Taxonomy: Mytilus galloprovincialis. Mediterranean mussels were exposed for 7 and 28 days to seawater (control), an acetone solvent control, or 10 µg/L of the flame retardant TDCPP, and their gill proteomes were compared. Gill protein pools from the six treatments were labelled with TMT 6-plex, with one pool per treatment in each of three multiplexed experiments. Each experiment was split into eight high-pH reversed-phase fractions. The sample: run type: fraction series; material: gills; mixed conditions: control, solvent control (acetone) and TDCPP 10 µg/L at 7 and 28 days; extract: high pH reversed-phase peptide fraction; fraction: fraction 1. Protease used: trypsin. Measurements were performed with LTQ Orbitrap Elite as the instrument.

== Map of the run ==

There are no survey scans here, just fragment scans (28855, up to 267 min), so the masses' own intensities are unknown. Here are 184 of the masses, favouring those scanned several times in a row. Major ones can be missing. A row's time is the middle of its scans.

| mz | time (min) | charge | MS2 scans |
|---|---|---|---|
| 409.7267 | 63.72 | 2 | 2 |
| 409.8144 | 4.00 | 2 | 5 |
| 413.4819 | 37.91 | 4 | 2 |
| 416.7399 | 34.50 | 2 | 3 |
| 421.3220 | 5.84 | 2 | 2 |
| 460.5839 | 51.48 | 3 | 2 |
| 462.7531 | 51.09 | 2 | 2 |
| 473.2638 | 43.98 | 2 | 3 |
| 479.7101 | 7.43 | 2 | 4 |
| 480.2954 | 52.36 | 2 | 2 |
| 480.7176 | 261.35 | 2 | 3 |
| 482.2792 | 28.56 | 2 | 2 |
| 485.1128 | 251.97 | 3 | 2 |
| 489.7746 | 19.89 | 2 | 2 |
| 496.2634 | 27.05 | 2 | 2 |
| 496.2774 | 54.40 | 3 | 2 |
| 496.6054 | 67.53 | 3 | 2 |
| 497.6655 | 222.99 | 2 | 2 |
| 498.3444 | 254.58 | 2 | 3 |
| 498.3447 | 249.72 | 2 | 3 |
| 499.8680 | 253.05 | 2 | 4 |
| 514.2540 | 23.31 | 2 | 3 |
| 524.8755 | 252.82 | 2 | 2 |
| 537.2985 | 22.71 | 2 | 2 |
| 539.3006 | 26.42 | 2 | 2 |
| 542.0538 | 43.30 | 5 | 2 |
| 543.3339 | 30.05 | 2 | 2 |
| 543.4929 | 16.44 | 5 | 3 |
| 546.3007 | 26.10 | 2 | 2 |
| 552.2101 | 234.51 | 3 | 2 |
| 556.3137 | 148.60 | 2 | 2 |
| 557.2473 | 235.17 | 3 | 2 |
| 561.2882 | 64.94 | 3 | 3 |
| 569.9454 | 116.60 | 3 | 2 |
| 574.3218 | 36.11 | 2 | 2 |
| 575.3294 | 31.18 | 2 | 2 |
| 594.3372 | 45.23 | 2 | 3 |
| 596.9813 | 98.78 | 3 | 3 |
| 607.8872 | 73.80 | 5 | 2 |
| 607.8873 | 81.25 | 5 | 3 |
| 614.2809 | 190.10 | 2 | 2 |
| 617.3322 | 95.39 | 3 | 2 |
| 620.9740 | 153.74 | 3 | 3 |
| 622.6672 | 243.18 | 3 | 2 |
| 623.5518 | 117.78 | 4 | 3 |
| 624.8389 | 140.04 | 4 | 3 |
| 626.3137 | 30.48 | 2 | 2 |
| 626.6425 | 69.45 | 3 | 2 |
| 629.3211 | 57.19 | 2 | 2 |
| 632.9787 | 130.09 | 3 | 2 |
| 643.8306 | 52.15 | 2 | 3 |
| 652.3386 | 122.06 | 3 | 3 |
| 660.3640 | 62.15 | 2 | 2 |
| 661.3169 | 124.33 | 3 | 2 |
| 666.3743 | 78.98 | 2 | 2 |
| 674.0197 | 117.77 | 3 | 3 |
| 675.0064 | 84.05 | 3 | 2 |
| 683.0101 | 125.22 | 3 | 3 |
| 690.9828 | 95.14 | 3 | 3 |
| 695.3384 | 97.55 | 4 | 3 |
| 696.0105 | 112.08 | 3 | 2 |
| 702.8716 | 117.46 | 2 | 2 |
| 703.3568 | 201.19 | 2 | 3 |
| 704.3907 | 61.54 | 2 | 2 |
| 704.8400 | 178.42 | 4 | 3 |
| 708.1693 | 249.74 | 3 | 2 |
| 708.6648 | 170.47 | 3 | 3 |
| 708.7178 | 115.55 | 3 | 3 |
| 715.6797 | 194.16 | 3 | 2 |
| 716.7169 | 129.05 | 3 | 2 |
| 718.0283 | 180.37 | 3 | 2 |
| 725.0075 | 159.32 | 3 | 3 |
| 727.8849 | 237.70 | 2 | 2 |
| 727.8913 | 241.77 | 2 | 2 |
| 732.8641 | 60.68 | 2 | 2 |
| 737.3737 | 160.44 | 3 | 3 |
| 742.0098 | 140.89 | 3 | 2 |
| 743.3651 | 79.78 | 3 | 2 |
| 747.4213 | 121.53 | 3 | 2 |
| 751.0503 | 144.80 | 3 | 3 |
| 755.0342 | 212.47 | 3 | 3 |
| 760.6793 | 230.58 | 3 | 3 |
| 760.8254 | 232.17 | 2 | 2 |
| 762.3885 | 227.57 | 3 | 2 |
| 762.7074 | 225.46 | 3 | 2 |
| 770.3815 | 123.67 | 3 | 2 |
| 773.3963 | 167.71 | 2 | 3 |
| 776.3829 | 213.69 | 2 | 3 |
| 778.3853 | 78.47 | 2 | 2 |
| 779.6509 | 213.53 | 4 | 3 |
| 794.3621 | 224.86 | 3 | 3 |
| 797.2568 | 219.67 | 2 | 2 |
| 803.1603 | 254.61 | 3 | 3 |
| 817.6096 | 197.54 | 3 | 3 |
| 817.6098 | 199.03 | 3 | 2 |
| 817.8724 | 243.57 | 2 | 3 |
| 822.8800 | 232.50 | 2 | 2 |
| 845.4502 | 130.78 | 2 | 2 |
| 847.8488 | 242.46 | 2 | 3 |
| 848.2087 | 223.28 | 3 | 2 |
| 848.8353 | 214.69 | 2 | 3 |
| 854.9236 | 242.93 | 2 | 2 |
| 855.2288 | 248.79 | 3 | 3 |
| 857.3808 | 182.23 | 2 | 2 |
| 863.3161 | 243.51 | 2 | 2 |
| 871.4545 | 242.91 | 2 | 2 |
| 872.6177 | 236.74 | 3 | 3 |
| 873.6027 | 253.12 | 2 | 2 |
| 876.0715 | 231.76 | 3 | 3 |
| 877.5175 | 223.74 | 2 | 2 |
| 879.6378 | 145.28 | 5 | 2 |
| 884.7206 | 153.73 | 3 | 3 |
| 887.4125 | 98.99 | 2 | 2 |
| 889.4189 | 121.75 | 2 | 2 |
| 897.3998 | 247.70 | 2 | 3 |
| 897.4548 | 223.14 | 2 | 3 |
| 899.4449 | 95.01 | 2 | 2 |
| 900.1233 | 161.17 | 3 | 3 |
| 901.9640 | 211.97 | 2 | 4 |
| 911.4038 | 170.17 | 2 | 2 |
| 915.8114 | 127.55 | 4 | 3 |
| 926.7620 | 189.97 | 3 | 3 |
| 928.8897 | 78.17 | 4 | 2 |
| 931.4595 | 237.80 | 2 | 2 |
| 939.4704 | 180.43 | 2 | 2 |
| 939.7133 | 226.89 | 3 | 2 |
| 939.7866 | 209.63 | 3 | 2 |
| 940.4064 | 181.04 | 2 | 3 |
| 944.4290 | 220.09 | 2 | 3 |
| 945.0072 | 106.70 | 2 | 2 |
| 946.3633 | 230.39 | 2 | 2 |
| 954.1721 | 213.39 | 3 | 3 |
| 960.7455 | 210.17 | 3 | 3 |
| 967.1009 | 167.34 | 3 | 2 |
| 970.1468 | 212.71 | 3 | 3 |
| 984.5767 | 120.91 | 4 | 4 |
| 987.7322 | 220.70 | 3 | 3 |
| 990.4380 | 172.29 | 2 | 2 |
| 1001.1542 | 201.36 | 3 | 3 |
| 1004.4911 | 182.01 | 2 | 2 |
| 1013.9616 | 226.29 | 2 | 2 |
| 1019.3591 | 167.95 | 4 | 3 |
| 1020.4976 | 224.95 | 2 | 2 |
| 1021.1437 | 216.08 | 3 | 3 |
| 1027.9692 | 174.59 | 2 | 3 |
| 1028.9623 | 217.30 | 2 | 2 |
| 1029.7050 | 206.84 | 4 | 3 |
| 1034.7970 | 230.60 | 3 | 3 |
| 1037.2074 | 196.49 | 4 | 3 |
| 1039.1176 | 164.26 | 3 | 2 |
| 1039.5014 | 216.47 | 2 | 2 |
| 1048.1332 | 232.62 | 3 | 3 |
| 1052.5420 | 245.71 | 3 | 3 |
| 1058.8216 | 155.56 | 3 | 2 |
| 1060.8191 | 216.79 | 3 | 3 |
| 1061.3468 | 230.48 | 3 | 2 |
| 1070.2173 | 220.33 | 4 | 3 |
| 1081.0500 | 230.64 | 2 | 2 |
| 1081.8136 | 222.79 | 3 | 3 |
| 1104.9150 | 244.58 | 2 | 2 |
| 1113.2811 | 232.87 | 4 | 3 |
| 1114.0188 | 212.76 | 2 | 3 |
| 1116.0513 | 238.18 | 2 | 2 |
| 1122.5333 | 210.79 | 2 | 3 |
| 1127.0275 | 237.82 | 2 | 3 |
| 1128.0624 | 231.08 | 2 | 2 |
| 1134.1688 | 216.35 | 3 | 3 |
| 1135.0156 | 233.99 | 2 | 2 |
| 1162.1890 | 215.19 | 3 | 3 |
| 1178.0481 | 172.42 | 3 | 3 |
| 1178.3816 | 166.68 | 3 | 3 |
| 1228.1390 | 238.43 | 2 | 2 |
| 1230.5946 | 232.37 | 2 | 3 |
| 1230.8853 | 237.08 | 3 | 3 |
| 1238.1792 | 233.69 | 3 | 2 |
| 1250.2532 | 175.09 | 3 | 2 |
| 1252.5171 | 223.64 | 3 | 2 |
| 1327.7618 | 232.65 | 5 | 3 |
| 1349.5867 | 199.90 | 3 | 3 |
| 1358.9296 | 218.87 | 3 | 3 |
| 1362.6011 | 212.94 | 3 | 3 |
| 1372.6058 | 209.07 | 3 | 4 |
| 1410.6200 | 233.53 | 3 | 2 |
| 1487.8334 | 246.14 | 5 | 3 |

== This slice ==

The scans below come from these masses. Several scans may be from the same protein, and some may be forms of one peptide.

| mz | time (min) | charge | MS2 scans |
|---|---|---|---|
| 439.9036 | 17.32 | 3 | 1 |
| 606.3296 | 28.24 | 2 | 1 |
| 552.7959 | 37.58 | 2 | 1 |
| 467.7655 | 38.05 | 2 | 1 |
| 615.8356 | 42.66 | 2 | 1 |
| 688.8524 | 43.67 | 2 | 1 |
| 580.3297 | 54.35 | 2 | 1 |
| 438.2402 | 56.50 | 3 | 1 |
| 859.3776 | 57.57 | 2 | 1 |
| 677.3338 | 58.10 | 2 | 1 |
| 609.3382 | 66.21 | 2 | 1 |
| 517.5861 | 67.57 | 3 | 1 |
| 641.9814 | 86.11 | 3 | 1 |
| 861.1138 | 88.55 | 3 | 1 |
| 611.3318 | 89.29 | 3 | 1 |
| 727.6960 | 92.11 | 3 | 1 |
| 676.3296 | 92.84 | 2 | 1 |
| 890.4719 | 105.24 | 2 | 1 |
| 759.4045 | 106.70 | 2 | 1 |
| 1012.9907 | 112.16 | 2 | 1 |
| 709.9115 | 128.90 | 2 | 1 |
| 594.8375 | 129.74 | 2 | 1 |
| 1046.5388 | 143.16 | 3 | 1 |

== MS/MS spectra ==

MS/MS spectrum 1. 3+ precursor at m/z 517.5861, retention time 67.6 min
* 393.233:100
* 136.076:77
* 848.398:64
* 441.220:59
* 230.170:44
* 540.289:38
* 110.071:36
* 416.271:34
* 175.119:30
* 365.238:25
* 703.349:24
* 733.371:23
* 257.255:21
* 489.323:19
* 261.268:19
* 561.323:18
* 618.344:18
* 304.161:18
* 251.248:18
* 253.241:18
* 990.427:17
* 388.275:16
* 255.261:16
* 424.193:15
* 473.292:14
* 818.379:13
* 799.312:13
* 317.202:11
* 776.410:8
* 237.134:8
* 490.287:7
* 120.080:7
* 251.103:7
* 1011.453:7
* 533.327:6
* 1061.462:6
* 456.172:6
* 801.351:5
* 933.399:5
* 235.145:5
Fragment matches:
b1 393.233
Y immonium 136.076
b6 848.398
y3 441.220
tag ion 230.170
y4 540.289
H immonium 110.071
y1 175.119
a1 365.238
y5 703.349
b5 733.371
b3 561.323
b4 618.344
y2 304.161
y8 990.427
y3-NH3 424.193
y6 818.379
int VH 237.134
b2 490.287
b7 1011.453
a3 533.327
y9 1061.462
int PAGDD 456.172
y6-NH3 801.351
y7 933.399
Proposed sequence: (tmt)-YPAGDDYVHER, high, 99%
Protein: Uncharacterized protein (MGAL_10B087187, A0A8B6HFI2)

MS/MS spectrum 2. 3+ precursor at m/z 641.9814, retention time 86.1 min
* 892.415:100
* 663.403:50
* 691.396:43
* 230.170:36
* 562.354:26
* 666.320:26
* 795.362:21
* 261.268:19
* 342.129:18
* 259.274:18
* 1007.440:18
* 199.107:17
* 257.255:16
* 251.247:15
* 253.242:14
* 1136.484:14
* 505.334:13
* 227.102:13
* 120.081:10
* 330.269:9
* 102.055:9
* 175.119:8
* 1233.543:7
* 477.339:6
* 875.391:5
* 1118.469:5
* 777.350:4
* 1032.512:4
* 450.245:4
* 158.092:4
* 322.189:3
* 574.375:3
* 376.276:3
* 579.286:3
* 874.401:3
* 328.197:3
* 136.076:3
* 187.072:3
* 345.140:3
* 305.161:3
Fragment matches:
y7 892.415
a4 663.403
b4 691.396
tag ion 230.170
b3 562.354
y5 666.320
y6 795.362
int PED 342.129
y8 1007.440
int EP-CO 199.107
y9 1136.484
b2 505.334
int EP 227.102
F immonium 120.081
a1 330.269
E immonium 102.055
y1 175.119
y10 1233.543
a2 477.339
y7-NH3 875.391
y9-H2O 1118.469
y6-H2O 777.350
b7 1032.512
y3 450.245
y1-NH3 158.092
y2 322.189
y4 579.286
y7-H2O 874.401
int GE 187.072
int SEQ 345.140
y2-NH3 305.161
Proposed sequence: K(tmt)FGEPEDPESEQFR, fairly high, 85% / (tmt)-KFGEPEDPESEQFR, very low, 15%
Protein: Heterogeneous nuclear ribonucleoprotein A1/A3 (MGAL_10B024018, A0A8B6D100)

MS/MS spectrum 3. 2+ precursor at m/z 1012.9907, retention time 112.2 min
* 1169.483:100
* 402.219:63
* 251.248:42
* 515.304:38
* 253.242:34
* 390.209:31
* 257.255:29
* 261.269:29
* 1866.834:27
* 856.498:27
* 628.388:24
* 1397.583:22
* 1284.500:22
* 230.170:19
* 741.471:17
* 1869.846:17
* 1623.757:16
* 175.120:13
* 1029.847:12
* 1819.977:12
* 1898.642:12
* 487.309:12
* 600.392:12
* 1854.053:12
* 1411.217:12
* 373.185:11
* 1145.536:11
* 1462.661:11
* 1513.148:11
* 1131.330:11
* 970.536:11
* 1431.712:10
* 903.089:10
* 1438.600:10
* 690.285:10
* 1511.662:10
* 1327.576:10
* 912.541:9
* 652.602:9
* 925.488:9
Fragment matches:
y11 1169.483
b2 402.219
b3 515.304
y3 390.209
b6 856.498
b4 628.388
y13 1397.583
y12 1284.500
tag ion 230.170
b5 741.471
y15 1623.757
y1 175.120
a3 487.309
a4 600.392
y3-NH3 373.185
b8 970.536
Proposed sequence: (tmt)-GDIIIDGGNSEYGDTNR, high, 99%
Protein: 6-phosphogluconate dehydrogenase, decarboxylating (MGAL_10B021916, A0A8B6H4C2)

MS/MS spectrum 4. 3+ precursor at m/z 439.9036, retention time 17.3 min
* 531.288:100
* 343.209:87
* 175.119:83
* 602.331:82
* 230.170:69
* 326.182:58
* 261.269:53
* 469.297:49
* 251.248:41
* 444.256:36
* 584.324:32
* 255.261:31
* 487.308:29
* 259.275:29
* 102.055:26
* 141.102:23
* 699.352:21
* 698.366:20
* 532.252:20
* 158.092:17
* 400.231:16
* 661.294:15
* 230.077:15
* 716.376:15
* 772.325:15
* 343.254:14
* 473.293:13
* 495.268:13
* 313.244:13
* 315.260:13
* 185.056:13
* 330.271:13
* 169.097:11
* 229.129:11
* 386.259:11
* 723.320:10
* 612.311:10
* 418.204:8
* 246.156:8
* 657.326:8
Fragment matches:
y5 531.288
y3 343.209
y1 175.119
b3 602.331
tag ion 230.170
y3-NH3 326.182
b2-H2O 469.297
y4 444.256
b3-H2O 584.324
b2 487.308
a1 102.055
int PA-CO 141.102
b4-NH3 699.352
b4-H2O 698.366
y1-NH3 158.092
int DN 230.077
b4 716.376
int K(tmt)D 473.293
int PA 169.097
y2-NH3 229.129
y2 246.156
Proposed sequence: EK(tmt)DNASTPAR, high, 99%
Protein: Nucleolin (MGAL_10B047439, A0A8B6EPX2)

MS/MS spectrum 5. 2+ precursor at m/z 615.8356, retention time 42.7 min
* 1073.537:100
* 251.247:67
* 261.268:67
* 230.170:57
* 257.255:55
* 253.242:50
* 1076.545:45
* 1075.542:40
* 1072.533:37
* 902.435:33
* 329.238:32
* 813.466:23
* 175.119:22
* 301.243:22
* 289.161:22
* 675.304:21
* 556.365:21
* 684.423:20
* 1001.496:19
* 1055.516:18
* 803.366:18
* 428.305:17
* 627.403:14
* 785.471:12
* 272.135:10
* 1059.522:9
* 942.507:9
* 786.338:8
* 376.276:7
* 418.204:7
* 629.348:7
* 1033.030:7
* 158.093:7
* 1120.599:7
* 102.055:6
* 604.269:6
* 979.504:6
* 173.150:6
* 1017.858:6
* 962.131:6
Fragment matches:
tag ion 230.170
y8 902.435
b1 329.238
b6 813.466
y1 175.119
a1 301.243
y2 289.161
y6 675.304
b3 556.365
b5 684.423
y7 803.366
b2 428.305
b4 627.403
a6 785.471
y2-NH3 272.135
b7 942.507
y7-NH3 786.338
y3 418.204
y1-NH3 158.093
E immonium 102.055
y5 604.269
Proposed sequence: (tmt)-VVQAGEENR, high, 99%
Protein: STE20-like kinase (MGAL_10B065022, A0A8B6CCH4)

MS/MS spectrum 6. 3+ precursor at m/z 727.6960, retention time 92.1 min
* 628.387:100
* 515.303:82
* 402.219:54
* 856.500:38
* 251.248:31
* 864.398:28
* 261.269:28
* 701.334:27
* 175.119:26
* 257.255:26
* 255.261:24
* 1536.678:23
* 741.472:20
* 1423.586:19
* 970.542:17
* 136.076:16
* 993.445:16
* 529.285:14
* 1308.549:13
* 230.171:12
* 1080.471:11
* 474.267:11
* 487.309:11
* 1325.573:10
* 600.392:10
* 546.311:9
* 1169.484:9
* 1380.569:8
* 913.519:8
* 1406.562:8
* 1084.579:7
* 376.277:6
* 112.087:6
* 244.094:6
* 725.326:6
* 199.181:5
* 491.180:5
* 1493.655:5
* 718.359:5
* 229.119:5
Compared with scan 3, this peptide measures about 156.10 Da heavier. Recurring here: scan 3's b2, b3, b4, b5, b6, b8 and y1. Shifted by that mass: that scan's y3 to 546.311 (y4 here), y11 to 1325.573 (y12 here).
Fragment matches:
b4 628.387
b3 515.303
b2 402.219
b6 856.500
y7-NH3 864.398
y6-NH3 701.334
y1 175.119
y14-NH3 1536.678
b5 741.472
y13-NH3 1423.586
b8 970.542
Y immonium 136.076
y8-NH3 993.445
y4-NH3 529.285
y12-NH3 1308.549
tag ion 230.171
y9-NH3 1080.471
a3 487.309
y12 1325.573
a4 600.392
y4 546.311
b7 913.519
b9 1084.579
R-NH3 immonium 112.087
y6 718.359
int DI 229.119
Proposed sequence: (tmt)-GDIIIDGGNSEYGDTNRR, high, 99%
Protein: 6-phosphogluconate dehydrogenase, decarboxylating (MGAL_10B021916, A0A8B6H4C2)

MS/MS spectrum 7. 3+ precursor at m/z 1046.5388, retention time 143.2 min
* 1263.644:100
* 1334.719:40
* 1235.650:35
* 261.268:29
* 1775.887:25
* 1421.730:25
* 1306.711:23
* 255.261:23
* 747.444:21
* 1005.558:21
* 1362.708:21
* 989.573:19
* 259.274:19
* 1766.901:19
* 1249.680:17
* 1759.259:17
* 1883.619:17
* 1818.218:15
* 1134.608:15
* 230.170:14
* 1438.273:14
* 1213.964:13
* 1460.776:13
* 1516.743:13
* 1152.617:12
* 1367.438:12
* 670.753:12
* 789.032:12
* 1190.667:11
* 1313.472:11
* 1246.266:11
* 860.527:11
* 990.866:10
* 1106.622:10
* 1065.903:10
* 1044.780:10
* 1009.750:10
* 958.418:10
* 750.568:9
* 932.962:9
Fragment matches:
b7 1263.644
a8 1334.719
a7 1235.650
y14 1775.887
y10 1421.730
y9 1306.711
y4 747.444
b5 1005.558
b8 1362.708
y6 989.573
y8 1249.680
b6 1134.608
tag ion 230.170
y7 1152.617
y5 860.527
Proposed sequence: (tmt)-K(tmt)SSEDEEVPEGADGPYELK(tmt)EEL, high, 99%
Protein: Selenoprotein F/M domain-containing protein (MGAL_10B046878, A0A8B6G4G0)

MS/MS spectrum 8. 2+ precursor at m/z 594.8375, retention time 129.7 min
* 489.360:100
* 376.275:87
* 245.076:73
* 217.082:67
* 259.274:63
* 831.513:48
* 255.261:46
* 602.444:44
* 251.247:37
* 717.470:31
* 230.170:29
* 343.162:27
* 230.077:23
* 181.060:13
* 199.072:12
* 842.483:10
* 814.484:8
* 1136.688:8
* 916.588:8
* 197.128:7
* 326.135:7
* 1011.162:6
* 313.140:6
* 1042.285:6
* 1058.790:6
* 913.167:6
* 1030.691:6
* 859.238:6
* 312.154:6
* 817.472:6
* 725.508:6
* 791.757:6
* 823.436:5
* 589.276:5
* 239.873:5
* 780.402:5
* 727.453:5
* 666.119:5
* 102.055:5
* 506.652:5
Fragment matches:
y2 489.360
y1 376.275
b2 245.076
a2 217.082
y5 831.513
y3 602.444
y4 717.470
tag ion 230.170
int IND 343.162
int ND 230.077
y5-NH3 814.484
E immonium 102.055
Proposed sequence: DEINDLLK(tmt), high, 99%
Protein: Selenoprotein F/M domain-containing protein (MGAL_10B046878, A0A8B6G4G0)

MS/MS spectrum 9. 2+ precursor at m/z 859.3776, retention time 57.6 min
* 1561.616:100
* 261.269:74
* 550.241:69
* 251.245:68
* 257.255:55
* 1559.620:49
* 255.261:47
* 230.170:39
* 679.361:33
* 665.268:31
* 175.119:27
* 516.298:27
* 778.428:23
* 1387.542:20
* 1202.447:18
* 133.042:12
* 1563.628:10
Fragment matches:
y5 550.241
tag ion 230.170
b4 679.361
y6 665.268
y1 175.119
b3 516.298
b5 778.428
y12 1387.542
y10 1202.447
C(cam) immonium 133.042
Proposed sequence: (tmt)-TGQYVC(cam)DDGSC(cam)AR, high, 99%
Protein: Uncharacterized protein (MGAL_10B048467, A0A8B6ECD0)

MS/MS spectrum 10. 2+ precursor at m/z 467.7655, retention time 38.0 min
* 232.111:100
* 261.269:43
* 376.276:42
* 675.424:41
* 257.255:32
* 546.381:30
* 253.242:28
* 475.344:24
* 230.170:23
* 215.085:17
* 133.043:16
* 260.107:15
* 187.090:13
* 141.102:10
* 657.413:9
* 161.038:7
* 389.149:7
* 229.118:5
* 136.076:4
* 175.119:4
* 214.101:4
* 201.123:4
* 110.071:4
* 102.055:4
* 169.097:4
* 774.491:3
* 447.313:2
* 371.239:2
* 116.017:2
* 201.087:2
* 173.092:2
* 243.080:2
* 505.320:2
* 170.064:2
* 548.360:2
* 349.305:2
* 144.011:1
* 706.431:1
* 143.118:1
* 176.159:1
Fragment matches:
a3 232.111
y1 376.276
y4 675.424
y3 546.381
y2 475.344
tag ion 230.170
b3 260.107
y4-H2O 657.413
b4 389.149
E immonium 102.055
int EA 201.087
int EA-CO 173.092
Proposed sequence: AMGEAVK(tmt), fairly high, 90%
Protein: Formyltetrahydrofolate dehydrogenase (MGAL_10B092201A, A0A8B6EX80)

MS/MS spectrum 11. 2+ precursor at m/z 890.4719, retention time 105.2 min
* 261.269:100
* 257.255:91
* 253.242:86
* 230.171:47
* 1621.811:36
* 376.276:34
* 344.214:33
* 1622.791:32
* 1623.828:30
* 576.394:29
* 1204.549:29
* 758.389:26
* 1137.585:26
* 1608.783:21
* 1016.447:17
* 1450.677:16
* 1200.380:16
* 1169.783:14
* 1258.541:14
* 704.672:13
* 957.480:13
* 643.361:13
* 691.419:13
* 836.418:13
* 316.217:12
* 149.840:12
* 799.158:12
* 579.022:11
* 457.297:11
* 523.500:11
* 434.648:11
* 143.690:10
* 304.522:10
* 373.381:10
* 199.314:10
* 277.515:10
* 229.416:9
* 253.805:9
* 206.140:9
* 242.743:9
Fragment matches:
tag ion 230.171
y1 376.276
b1 344.214
y3 576.394
b9 1204.549
b5 758.389
y8 1137.585
b4 643.361
y4 691.419
a1 316.217
b2 457.297
Proposed sequence: (tmt)-NLADDTTEDSLK(tmt), high, 99%
Protein: Nucleolin (MGAL_10B047439, A0A8B6EPX2)

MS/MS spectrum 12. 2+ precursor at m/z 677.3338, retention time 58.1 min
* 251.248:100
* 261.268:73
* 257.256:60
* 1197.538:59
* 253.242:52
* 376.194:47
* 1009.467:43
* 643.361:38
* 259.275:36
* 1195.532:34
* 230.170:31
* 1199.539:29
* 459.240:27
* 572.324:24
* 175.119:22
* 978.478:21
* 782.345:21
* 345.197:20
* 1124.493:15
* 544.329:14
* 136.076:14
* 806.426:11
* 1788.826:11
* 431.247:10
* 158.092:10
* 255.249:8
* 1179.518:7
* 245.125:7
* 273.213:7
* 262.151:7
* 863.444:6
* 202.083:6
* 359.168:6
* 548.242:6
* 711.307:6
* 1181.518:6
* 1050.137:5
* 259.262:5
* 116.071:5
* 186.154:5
Fragment matches:
y3 376.194
y9 1009.467
b4 643.361
tag ion 230.170
b2 459.240
b3 572.324
y1 175.119
b7 978.478
y7 782.345
b1 345.197
a3 544.329
Y immonium 136.076
b5 806.426
a2 431.247
y1-NH3 158.092
y2-NH3 245.125
y2 262.151
b6 863.444
y3-NH3 359.168
y5 548.242
y6 711.307
Proposed sequence: (tmt)-DNIAYGDNSR, high, 99%
Protein: ATP-binding cassette, subfamily B (MDR/TAP), member 1 (MGAL_10B000800, A0A8B6DW57)

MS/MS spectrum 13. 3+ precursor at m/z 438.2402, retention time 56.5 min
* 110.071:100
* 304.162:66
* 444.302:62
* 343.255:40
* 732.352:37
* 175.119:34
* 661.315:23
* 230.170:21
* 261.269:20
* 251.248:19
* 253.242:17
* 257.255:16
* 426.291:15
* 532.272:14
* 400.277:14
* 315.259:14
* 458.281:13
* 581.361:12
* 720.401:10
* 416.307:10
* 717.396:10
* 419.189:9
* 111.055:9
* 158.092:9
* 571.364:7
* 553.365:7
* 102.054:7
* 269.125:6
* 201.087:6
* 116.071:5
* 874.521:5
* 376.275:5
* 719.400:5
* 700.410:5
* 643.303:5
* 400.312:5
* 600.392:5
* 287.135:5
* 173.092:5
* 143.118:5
Fragment matches:
H immonium 110.071
y2 304.162
b2 444.302
b1 343.255
y6 732.352
y1 175.119
y5 661.315
tag ion 230.170
b2-H2O 426.291
y4 532.272
a1 315.259
b3 581.361
a2 416.307
y3 419.189
y1-NH3 158.092
a3 553.365
E immonium 102.054
int AE 201.087
y5-H2O 643.303
y2-NH3 287.135
int AE-CO 173.092
Proposed sequence: (tmt)-LTHAELDER, high, 99%
Protein: Heterogeneous nuclear ribonucleoprotein R (MGAL_10B033442, A0A8B6EPK5)

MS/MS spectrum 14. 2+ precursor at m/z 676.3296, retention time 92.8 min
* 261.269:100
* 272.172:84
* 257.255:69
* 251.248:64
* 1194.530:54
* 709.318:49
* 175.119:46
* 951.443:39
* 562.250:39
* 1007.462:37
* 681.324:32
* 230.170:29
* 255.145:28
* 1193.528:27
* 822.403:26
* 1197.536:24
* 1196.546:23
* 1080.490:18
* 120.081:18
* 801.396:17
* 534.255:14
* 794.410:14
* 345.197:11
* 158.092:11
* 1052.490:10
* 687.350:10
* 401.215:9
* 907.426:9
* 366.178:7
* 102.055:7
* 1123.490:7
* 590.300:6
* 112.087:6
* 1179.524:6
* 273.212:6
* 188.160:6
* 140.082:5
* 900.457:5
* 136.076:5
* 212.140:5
Fragment matches:
y2 272.172
b4 709.318
y1 175.119
b6 951.443
b3 562.250
y8 1007.462
a4 681.324
tag ion 230.170
y2-NH3 255.145
b5 822.403
b7 1080.490
F immonium 120.081
a3 534.255
a5 794.410
b1 345.197
y1-NH3 158.092
a7 1052.490
y3 401.215
E immonium 102.055
R-NH3 immonium 112.087
Proposed sequence: (tmt)-DGC(cam)FIEEPR, high, 99%
Protein: LKD-rich protein-1 (A0A0K0YB29)

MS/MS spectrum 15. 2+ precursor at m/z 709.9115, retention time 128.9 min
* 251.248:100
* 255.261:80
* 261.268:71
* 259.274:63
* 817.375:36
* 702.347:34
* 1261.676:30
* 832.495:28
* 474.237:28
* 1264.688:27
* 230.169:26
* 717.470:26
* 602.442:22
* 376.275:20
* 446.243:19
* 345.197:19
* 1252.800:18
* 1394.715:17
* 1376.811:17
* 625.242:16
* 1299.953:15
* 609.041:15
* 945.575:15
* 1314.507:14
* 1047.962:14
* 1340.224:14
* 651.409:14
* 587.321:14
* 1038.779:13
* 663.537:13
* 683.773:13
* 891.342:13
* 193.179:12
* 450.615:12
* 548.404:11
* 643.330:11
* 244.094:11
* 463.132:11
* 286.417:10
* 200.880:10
Against scan 8, the neutral mass is about 230.15 Da heavier. Recurring here: that scan's y1, y3 and y4.
Fragment matches:
b5 817.375
b4 702.347
y5 832.495
b2 474.237
tag ion 230.169
y4 717.470
y3 602.442
y1 376.275
a2 446.243
b1 345.197
y6 945.575
b3 587.321
Proposed sequence: (tmt)-DEIN(deam)DLLK(tmt), high, 99%
Protein: Selenoprotein F/M domain-containing protein (MGAL_10B046878, A0A8B6G4G0)

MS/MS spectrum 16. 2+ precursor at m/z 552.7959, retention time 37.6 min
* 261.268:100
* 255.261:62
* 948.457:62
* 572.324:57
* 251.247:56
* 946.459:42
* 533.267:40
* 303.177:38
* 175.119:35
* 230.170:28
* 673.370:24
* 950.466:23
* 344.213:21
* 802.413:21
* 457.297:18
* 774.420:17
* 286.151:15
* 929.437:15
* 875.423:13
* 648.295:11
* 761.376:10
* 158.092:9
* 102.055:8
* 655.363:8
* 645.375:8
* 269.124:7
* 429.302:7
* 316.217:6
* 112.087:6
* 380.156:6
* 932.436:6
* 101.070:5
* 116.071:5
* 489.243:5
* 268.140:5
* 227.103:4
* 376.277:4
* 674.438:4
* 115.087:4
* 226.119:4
Fragment matches:
b3 572.324
y4 533.267
y2 303.177
y1 175.119
tag ion 230.170
b4 673.370
b1 344.213
b5 802.413
b2 457.297
a5 774.420
y2-NH3 286.151
y5 648.295
y6 761.376
y1-NH3 158.092
E immonium 102.055
b4-H2O 655.363
a4 645.375
a2 429.302
a1 316.217
R-NH3 immonium 112.087
Q immonium 101.070
Proposed sequence: (tmt)-NIDTEQR, high, 99%
Protein: TLDc domain-containing protein (MGAL_10B090142, A0A8B6D4H3)

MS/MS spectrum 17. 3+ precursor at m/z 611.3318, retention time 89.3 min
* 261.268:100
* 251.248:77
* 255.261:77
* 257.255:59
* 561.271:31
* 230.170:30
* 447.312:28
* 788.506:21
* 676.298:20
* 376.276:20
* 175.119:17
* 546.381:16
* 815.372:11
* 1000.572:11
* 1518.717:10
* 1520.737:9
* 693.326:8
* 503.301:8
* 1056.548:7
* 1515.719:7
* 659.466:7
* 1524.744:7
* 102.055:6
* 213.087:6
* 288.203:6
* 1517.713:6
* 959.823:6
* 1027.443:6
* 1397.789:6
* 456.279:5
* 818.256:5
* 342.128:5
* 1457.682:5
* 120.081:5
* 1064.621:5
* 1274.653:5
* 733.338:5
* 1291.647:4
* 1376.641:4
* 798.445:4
Fragment matches:
b3 561.271
tag ion 230.170
y2 447.312
y5 788.506
b4 676.298
y1 376.276
y3 546.381
b5-NH3 815.372
y4 659.466
E immonium 102.055
b7-NH3 1027.443
int PDE 342.128
Proposed sequence: (tmt)-DTDDRPDELVAK(tmt), high, 99%
Protein: Ubiquitin carboxyl-terminal hydrolase (MGAL_10B046550, A0A8B6DHW2)

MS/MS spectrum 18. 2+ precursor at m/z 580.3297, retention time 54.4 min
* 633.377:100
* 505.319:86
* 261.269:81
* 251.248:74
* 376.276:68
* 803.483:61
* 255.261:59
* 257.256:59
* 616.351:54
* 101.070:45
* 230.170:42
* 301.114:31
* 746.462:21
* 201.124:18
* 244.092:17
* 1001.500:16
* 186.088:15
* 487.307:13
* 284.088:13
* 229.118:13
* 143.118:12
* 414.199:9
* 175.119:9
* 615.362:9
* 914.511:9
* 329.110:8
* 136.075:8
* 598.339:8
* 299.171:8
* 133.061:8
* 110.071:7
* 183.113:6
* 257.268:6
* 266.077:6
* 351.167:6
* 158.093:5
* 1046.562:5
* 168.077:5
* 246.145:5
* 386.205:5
Fragment matches:
y3 633.377
y2 505.319
y1 376.276
y5 803.483
y3-NH3 616.351
Q immonium 101.070
tag ion 230.170
int DQG 301.114
y4 746.462
a2 201.124
int DQ 244.092
int QG 186.088
y2-H2O 487.307
b2 229.118
b4 414.199
y3-H2O 615.362
y6-NH3 914.511
int QGL 299.171
int QG-CO 158.093
y7 1046.562
a4 386.205
Proposed sequence: LDQGLQEK(tmt), high, 99%
Protein: Uncharacterized protein (MGAL_10B027623, A0A8B6EJH0)

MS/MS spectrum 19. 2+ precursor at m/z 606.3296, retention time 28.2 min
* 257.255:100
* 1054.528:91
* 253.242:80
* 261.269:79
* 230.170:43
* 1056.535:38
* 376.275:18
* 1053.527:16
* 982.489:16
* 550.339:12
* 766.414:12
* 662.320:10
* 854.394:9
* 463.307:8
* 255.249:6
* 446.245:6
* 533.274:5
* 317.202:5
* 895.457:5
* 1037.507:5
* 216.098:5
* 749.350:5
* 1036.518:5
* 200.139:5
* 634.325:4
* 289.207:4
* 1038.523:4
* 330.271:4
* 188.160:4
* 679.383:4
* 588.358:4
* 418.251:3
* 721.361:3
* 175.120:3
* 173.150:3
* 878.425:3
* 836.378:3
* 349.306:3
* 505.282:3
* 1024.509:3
Fragment matches:
tag ion 230.170
y1 376.275
y3 550.339
y5 766.414
b4 662.320
y2 463.307
b2 446.245
b3 533.274
b1 317.202
y6 895.457
b5 749.350
a4 634.325
a1 289.207
y4 679.383
a2 418.251
a5 721.361
y6-NH3 878.425
b6 836.378
a3 505.282
Proposed sequence: (tmt)-SESESSK(tmt), high, 99%
Protein: LDLR chaperone MESD (MGAL_10B049479, A0A8B6DAX4)

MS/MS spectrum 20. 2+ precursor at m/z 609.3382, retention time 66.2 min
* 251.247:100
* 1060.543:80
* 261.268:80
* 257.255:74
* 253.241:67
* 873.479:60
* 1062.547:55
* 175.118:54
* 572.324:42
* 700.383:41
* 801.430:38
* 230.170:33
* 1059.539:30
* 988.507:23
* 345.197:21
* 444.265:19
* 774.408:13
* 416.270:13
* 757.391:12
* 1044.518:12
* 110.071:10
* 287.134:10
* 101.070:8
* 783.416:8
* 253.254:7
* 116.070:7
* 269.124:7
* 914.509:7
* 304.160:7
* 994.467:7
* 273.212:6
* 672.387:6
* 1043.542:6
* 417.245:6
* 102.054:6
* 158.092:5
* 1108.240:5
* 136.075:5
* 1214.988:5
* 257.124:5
Fragment matches:
y7 873.479
y1 175.118
b3 572.324
b4 700.383
b5 801.430
tag ion 230.170
b1 345.197
b2 444.265
y6 774.408
a2 416.270
y2-NH3 287.134
Q immonium 101.070
b5-H2O 783.416
b6 914.509
y2 304.160
a4 672.387
y3 417.245
E immonium 102.054
y1-NH3 158.092
Proposed sequence: (tmt)-DVQQTLER, high, 99%
Protein: Uncharacterized protein (MGAL_10B004440, A0A8B6GZH6)

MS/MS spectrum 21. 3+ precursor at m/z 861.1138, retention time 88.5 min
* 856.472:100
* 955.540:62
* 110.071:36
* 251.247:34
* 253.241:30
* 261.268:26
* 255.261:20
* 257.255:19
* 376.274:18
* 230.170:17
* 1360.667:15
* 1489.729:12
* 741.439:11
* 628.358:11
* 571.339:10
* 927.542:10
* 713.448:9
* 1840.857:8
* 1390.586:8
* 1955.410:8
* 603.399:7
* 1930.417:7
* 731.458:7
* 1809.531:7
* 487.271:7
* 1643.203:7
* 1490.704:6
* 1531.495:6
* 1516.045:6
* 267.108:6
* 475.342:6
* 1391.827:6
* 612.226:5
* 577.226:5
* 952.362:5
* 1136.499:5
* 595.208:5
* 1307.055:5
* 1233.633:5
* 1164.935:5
Fragment matches:
b7 856.472
b8 955.540
H immonium 110.071
y1 376.274
tag ion 230.170
y9 1360.667
y10 1489.729
b6 741.439
b5 628.358
b4 571.339
a8 927.542
y4-H2O 713.448
y13 1840.857
y3 603.399
y4 731.458
int HE 267.108
y2 475.342
Proposed sequence: (tmt)-QGGVGIDVHEQENEEQQVK(tmt), high, 99%
Protein: Microtubule-associated protein 1 (MGAL_10B001951, A0A8B6FCP0)

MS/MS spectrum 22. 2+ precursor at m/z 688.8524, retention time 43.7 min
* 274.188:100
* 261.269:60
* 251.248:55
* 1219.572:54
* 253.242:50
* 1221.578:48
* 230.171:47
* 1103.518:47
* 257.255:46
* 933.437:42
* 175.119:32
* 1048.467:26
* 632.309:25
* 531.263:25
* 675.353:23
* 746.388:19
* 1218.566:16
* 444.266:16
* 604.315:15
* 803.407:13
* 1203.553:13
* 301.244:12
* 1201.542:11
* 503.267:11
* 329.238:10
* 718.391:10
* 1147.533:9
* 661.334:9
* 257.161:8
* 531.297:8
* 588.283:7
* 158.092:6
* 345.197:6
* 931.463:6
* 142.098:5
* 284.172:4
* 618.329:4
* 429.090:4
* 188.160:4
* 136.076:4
Fragment matches:
y2 274.188
tag ion 230.171
b10 1103.518
y10 933.437
y1 175.119
y11 1048.467
b5 675.353
b6 746.388
b2 444.266
b7 803.407
a1 301.244
b1 329.238
a6 718.391
y2-NH3 257.161
b3 531.297
y1-NH3 158.092
b8 931.463
b4 618.329
Proposed sequence: (tmt)-VDSSGAGQGDVR, high, 99%
Protein: Filamin (MGAL_10B000650, A0A8B6DL76)

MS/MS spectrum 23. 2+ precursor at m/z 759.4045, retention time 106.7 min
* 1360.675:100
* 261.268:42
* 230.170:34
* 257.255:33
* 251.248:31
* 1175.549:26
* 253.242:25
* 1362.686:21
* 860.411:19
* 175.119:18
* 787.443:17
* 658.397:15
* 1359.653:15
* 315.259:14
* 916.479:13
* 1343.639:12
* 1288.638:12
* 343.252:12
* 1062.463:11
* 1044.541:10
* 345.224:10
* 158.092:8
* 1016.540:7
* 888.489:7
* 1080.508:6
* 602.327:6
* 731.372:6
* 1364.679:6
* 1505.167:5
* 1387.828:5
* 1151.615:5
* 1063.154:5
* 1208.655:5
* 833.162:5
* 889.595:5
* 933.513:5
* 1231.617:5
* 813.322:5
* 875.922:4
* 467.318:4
Fragment matches:
tag ion 230.170
y10 1175.549
y7 860.411
y1 175.119
b5 787.443
b4 658.397
a1 315.259
b6 916.479
b1 343.252
y9 1062.463
b7 1044.541
y3 345.224
y1-NH3 158.092
a7 1016.540
a6 888.489
y5 602.327
y6 731.372
Proposed sequence: (tmt)-ILSDEEQEGLR, high, 99%
Protein: Methionine aminopeptidase (MGAL_10B046229, A0A8B6E4L0)

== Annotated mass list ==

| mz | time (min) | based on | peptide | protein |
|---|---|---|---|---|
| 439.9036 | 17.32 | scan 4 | EK(tmt)DNASTPAR | Nucleolin (A0A8B6EPX2) |
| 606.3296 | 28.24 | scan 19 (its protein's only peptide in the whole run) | (tmt)-SESESSK(tmt) | LDLR chaperone MESD (A0A8B6DAX4) (rests on one peptide) |
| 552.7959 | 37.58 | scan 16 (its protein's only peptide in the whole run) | (tmt)-NIDTEQR | TLDc domain-containing protein (A0A8B6D4H3) (rests on one peptide) |
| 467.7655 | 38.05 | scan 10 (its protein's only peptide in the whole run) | AMGEAVK(tmt) | Formyltetrahydrofolate dehydrogenase (A0A8B6EX80) (rests on one peptide) |
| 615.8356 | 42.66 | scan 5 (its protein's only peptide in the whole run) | (tmt)-VVQAGEENR | STE20-like kinase (A0A8B6CCH4) (rests on one peptide) |
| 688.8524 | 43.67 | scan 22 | (tmt)-VDSSGAGQGDVR | Filamin (A0A8B6DL76) |
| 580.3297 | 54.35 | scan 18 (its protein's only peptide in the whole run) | LDQGLQEK(tmt) | Uncharacterized protein (A0A8B6EJH0) (rests on one peptide) |
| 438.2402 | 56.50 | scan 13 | (tmt)-LTHAELDER | Heterogeneous nuclear ribonucleoprotein R (A0A8B6EPK5) |
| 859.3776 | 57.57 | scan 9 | (tmt)-TGQYVC(cam)DDGSC(cam)AR | Uncharacterized protein (A0A8B6ECD0) |
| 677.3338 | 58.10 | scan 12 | (tmt)-DNIAYGDNSR | ATP-binding cassette, subfamily B (MDR/TAP), member 1 (A0A8B6DW57) |
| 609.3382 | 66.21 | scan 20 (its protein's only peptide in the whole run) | (tmt)-DVQQTLER | Uncharacterized protein (A0A8B6GZH6) (rests on one peptide) |
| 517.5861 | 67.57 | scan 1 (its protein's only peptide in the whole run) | (tmt)-YPAGDDYVHER | Uncharacterized protein (A0A8B6HFI2) (rests on one peptide) |
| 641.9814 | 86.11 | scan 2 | K(tmt)FGEPEDPESEQFR (site uncertain) | Heterogeneous nuclear ribonucleoprotein A1/A3 (A0A8B6D100) |
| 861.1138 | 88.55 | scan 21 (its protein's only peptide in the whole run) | (tmt)-QGGVGIDVHEQENEEQQVK(tmt) | Microtubule-associated protein 1 (A0A8B6FCP0) (rests on one peptide) |
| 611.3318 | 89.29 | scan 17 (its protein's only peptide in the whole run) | (tmt)-DTDDRPDELVAK(tmt) | Ubiquitin carboxyl-terminal hydrolase (A0A8B6DHW2) (rests on one peptide) |
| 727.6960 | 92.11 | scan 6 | (tmt)-GDIIIDGGNSEYGDTNRR | 6-phosphogluconate dehydrogenase, decarboxylating (A0A8B6H4C2) |
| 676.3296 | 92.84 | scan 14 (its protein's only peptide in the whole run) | (tmt)-DGC(cam)FIEEPR | LKD-rich protein-1 (A0A0K0YB29) (rests on one peptide) |
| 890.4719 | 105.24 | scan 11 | (tmt)-NLADDTTEDSLK(tmt) | Nucleolin (A0A8B6EPX2) |
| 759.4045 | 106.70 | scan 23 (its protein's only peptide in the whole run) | (tmt)-ILSDEEQEGLR | Methionine aminopeptidase (A0A8B6E4L0) (rests on one peptide) |
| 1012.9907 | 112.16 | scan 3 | (tmt)-GDIIIDGGNSEYGDTNR | 6-phosphogluconate dehydrogenase, decarboxylating (A0A8B6H4C2) |
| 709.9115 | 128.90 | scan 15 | (tmt)-DEIN(deam)DLLK(tmt) | Selenoprotein F/M domain-containing protein (A0A8B6G4G0) |
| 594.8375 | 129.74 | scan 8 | DEINDLLK(tmt) | Selenoprotein F/M domain-containing protein (A0A8B6G4G0) |
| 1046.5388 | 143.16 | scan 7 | (tmt)-K(tmt)SSEDEEVPEGADGPYELK(tmt)EEL | Selenoprotein F/M domain-containing protein (A0A8B6G4G0) |

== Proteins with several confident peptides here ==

- Scans 3 and 6: 2 peptides of 6-phosphogluconate dehydrogenase, decarboxylating (MGAL_10B021916, A0A8B6H4C2). These scans cover residues 142-159 of its 529 residues.
- Scans 4 and 11: 2 peptides of Nucleolin (MGAL_10B047439, A0A8B6EPX2). These scans cover residues 307-316 and 332-343 of its 569 residues.
- Scans 7, 8 and 15: 2 peptides of Selenoprotein F/M domain-containing protein (MGAL_10B046878, A0A8B6G4G0). These scans cover residues 52-59 and 66-87 of its 87 residues.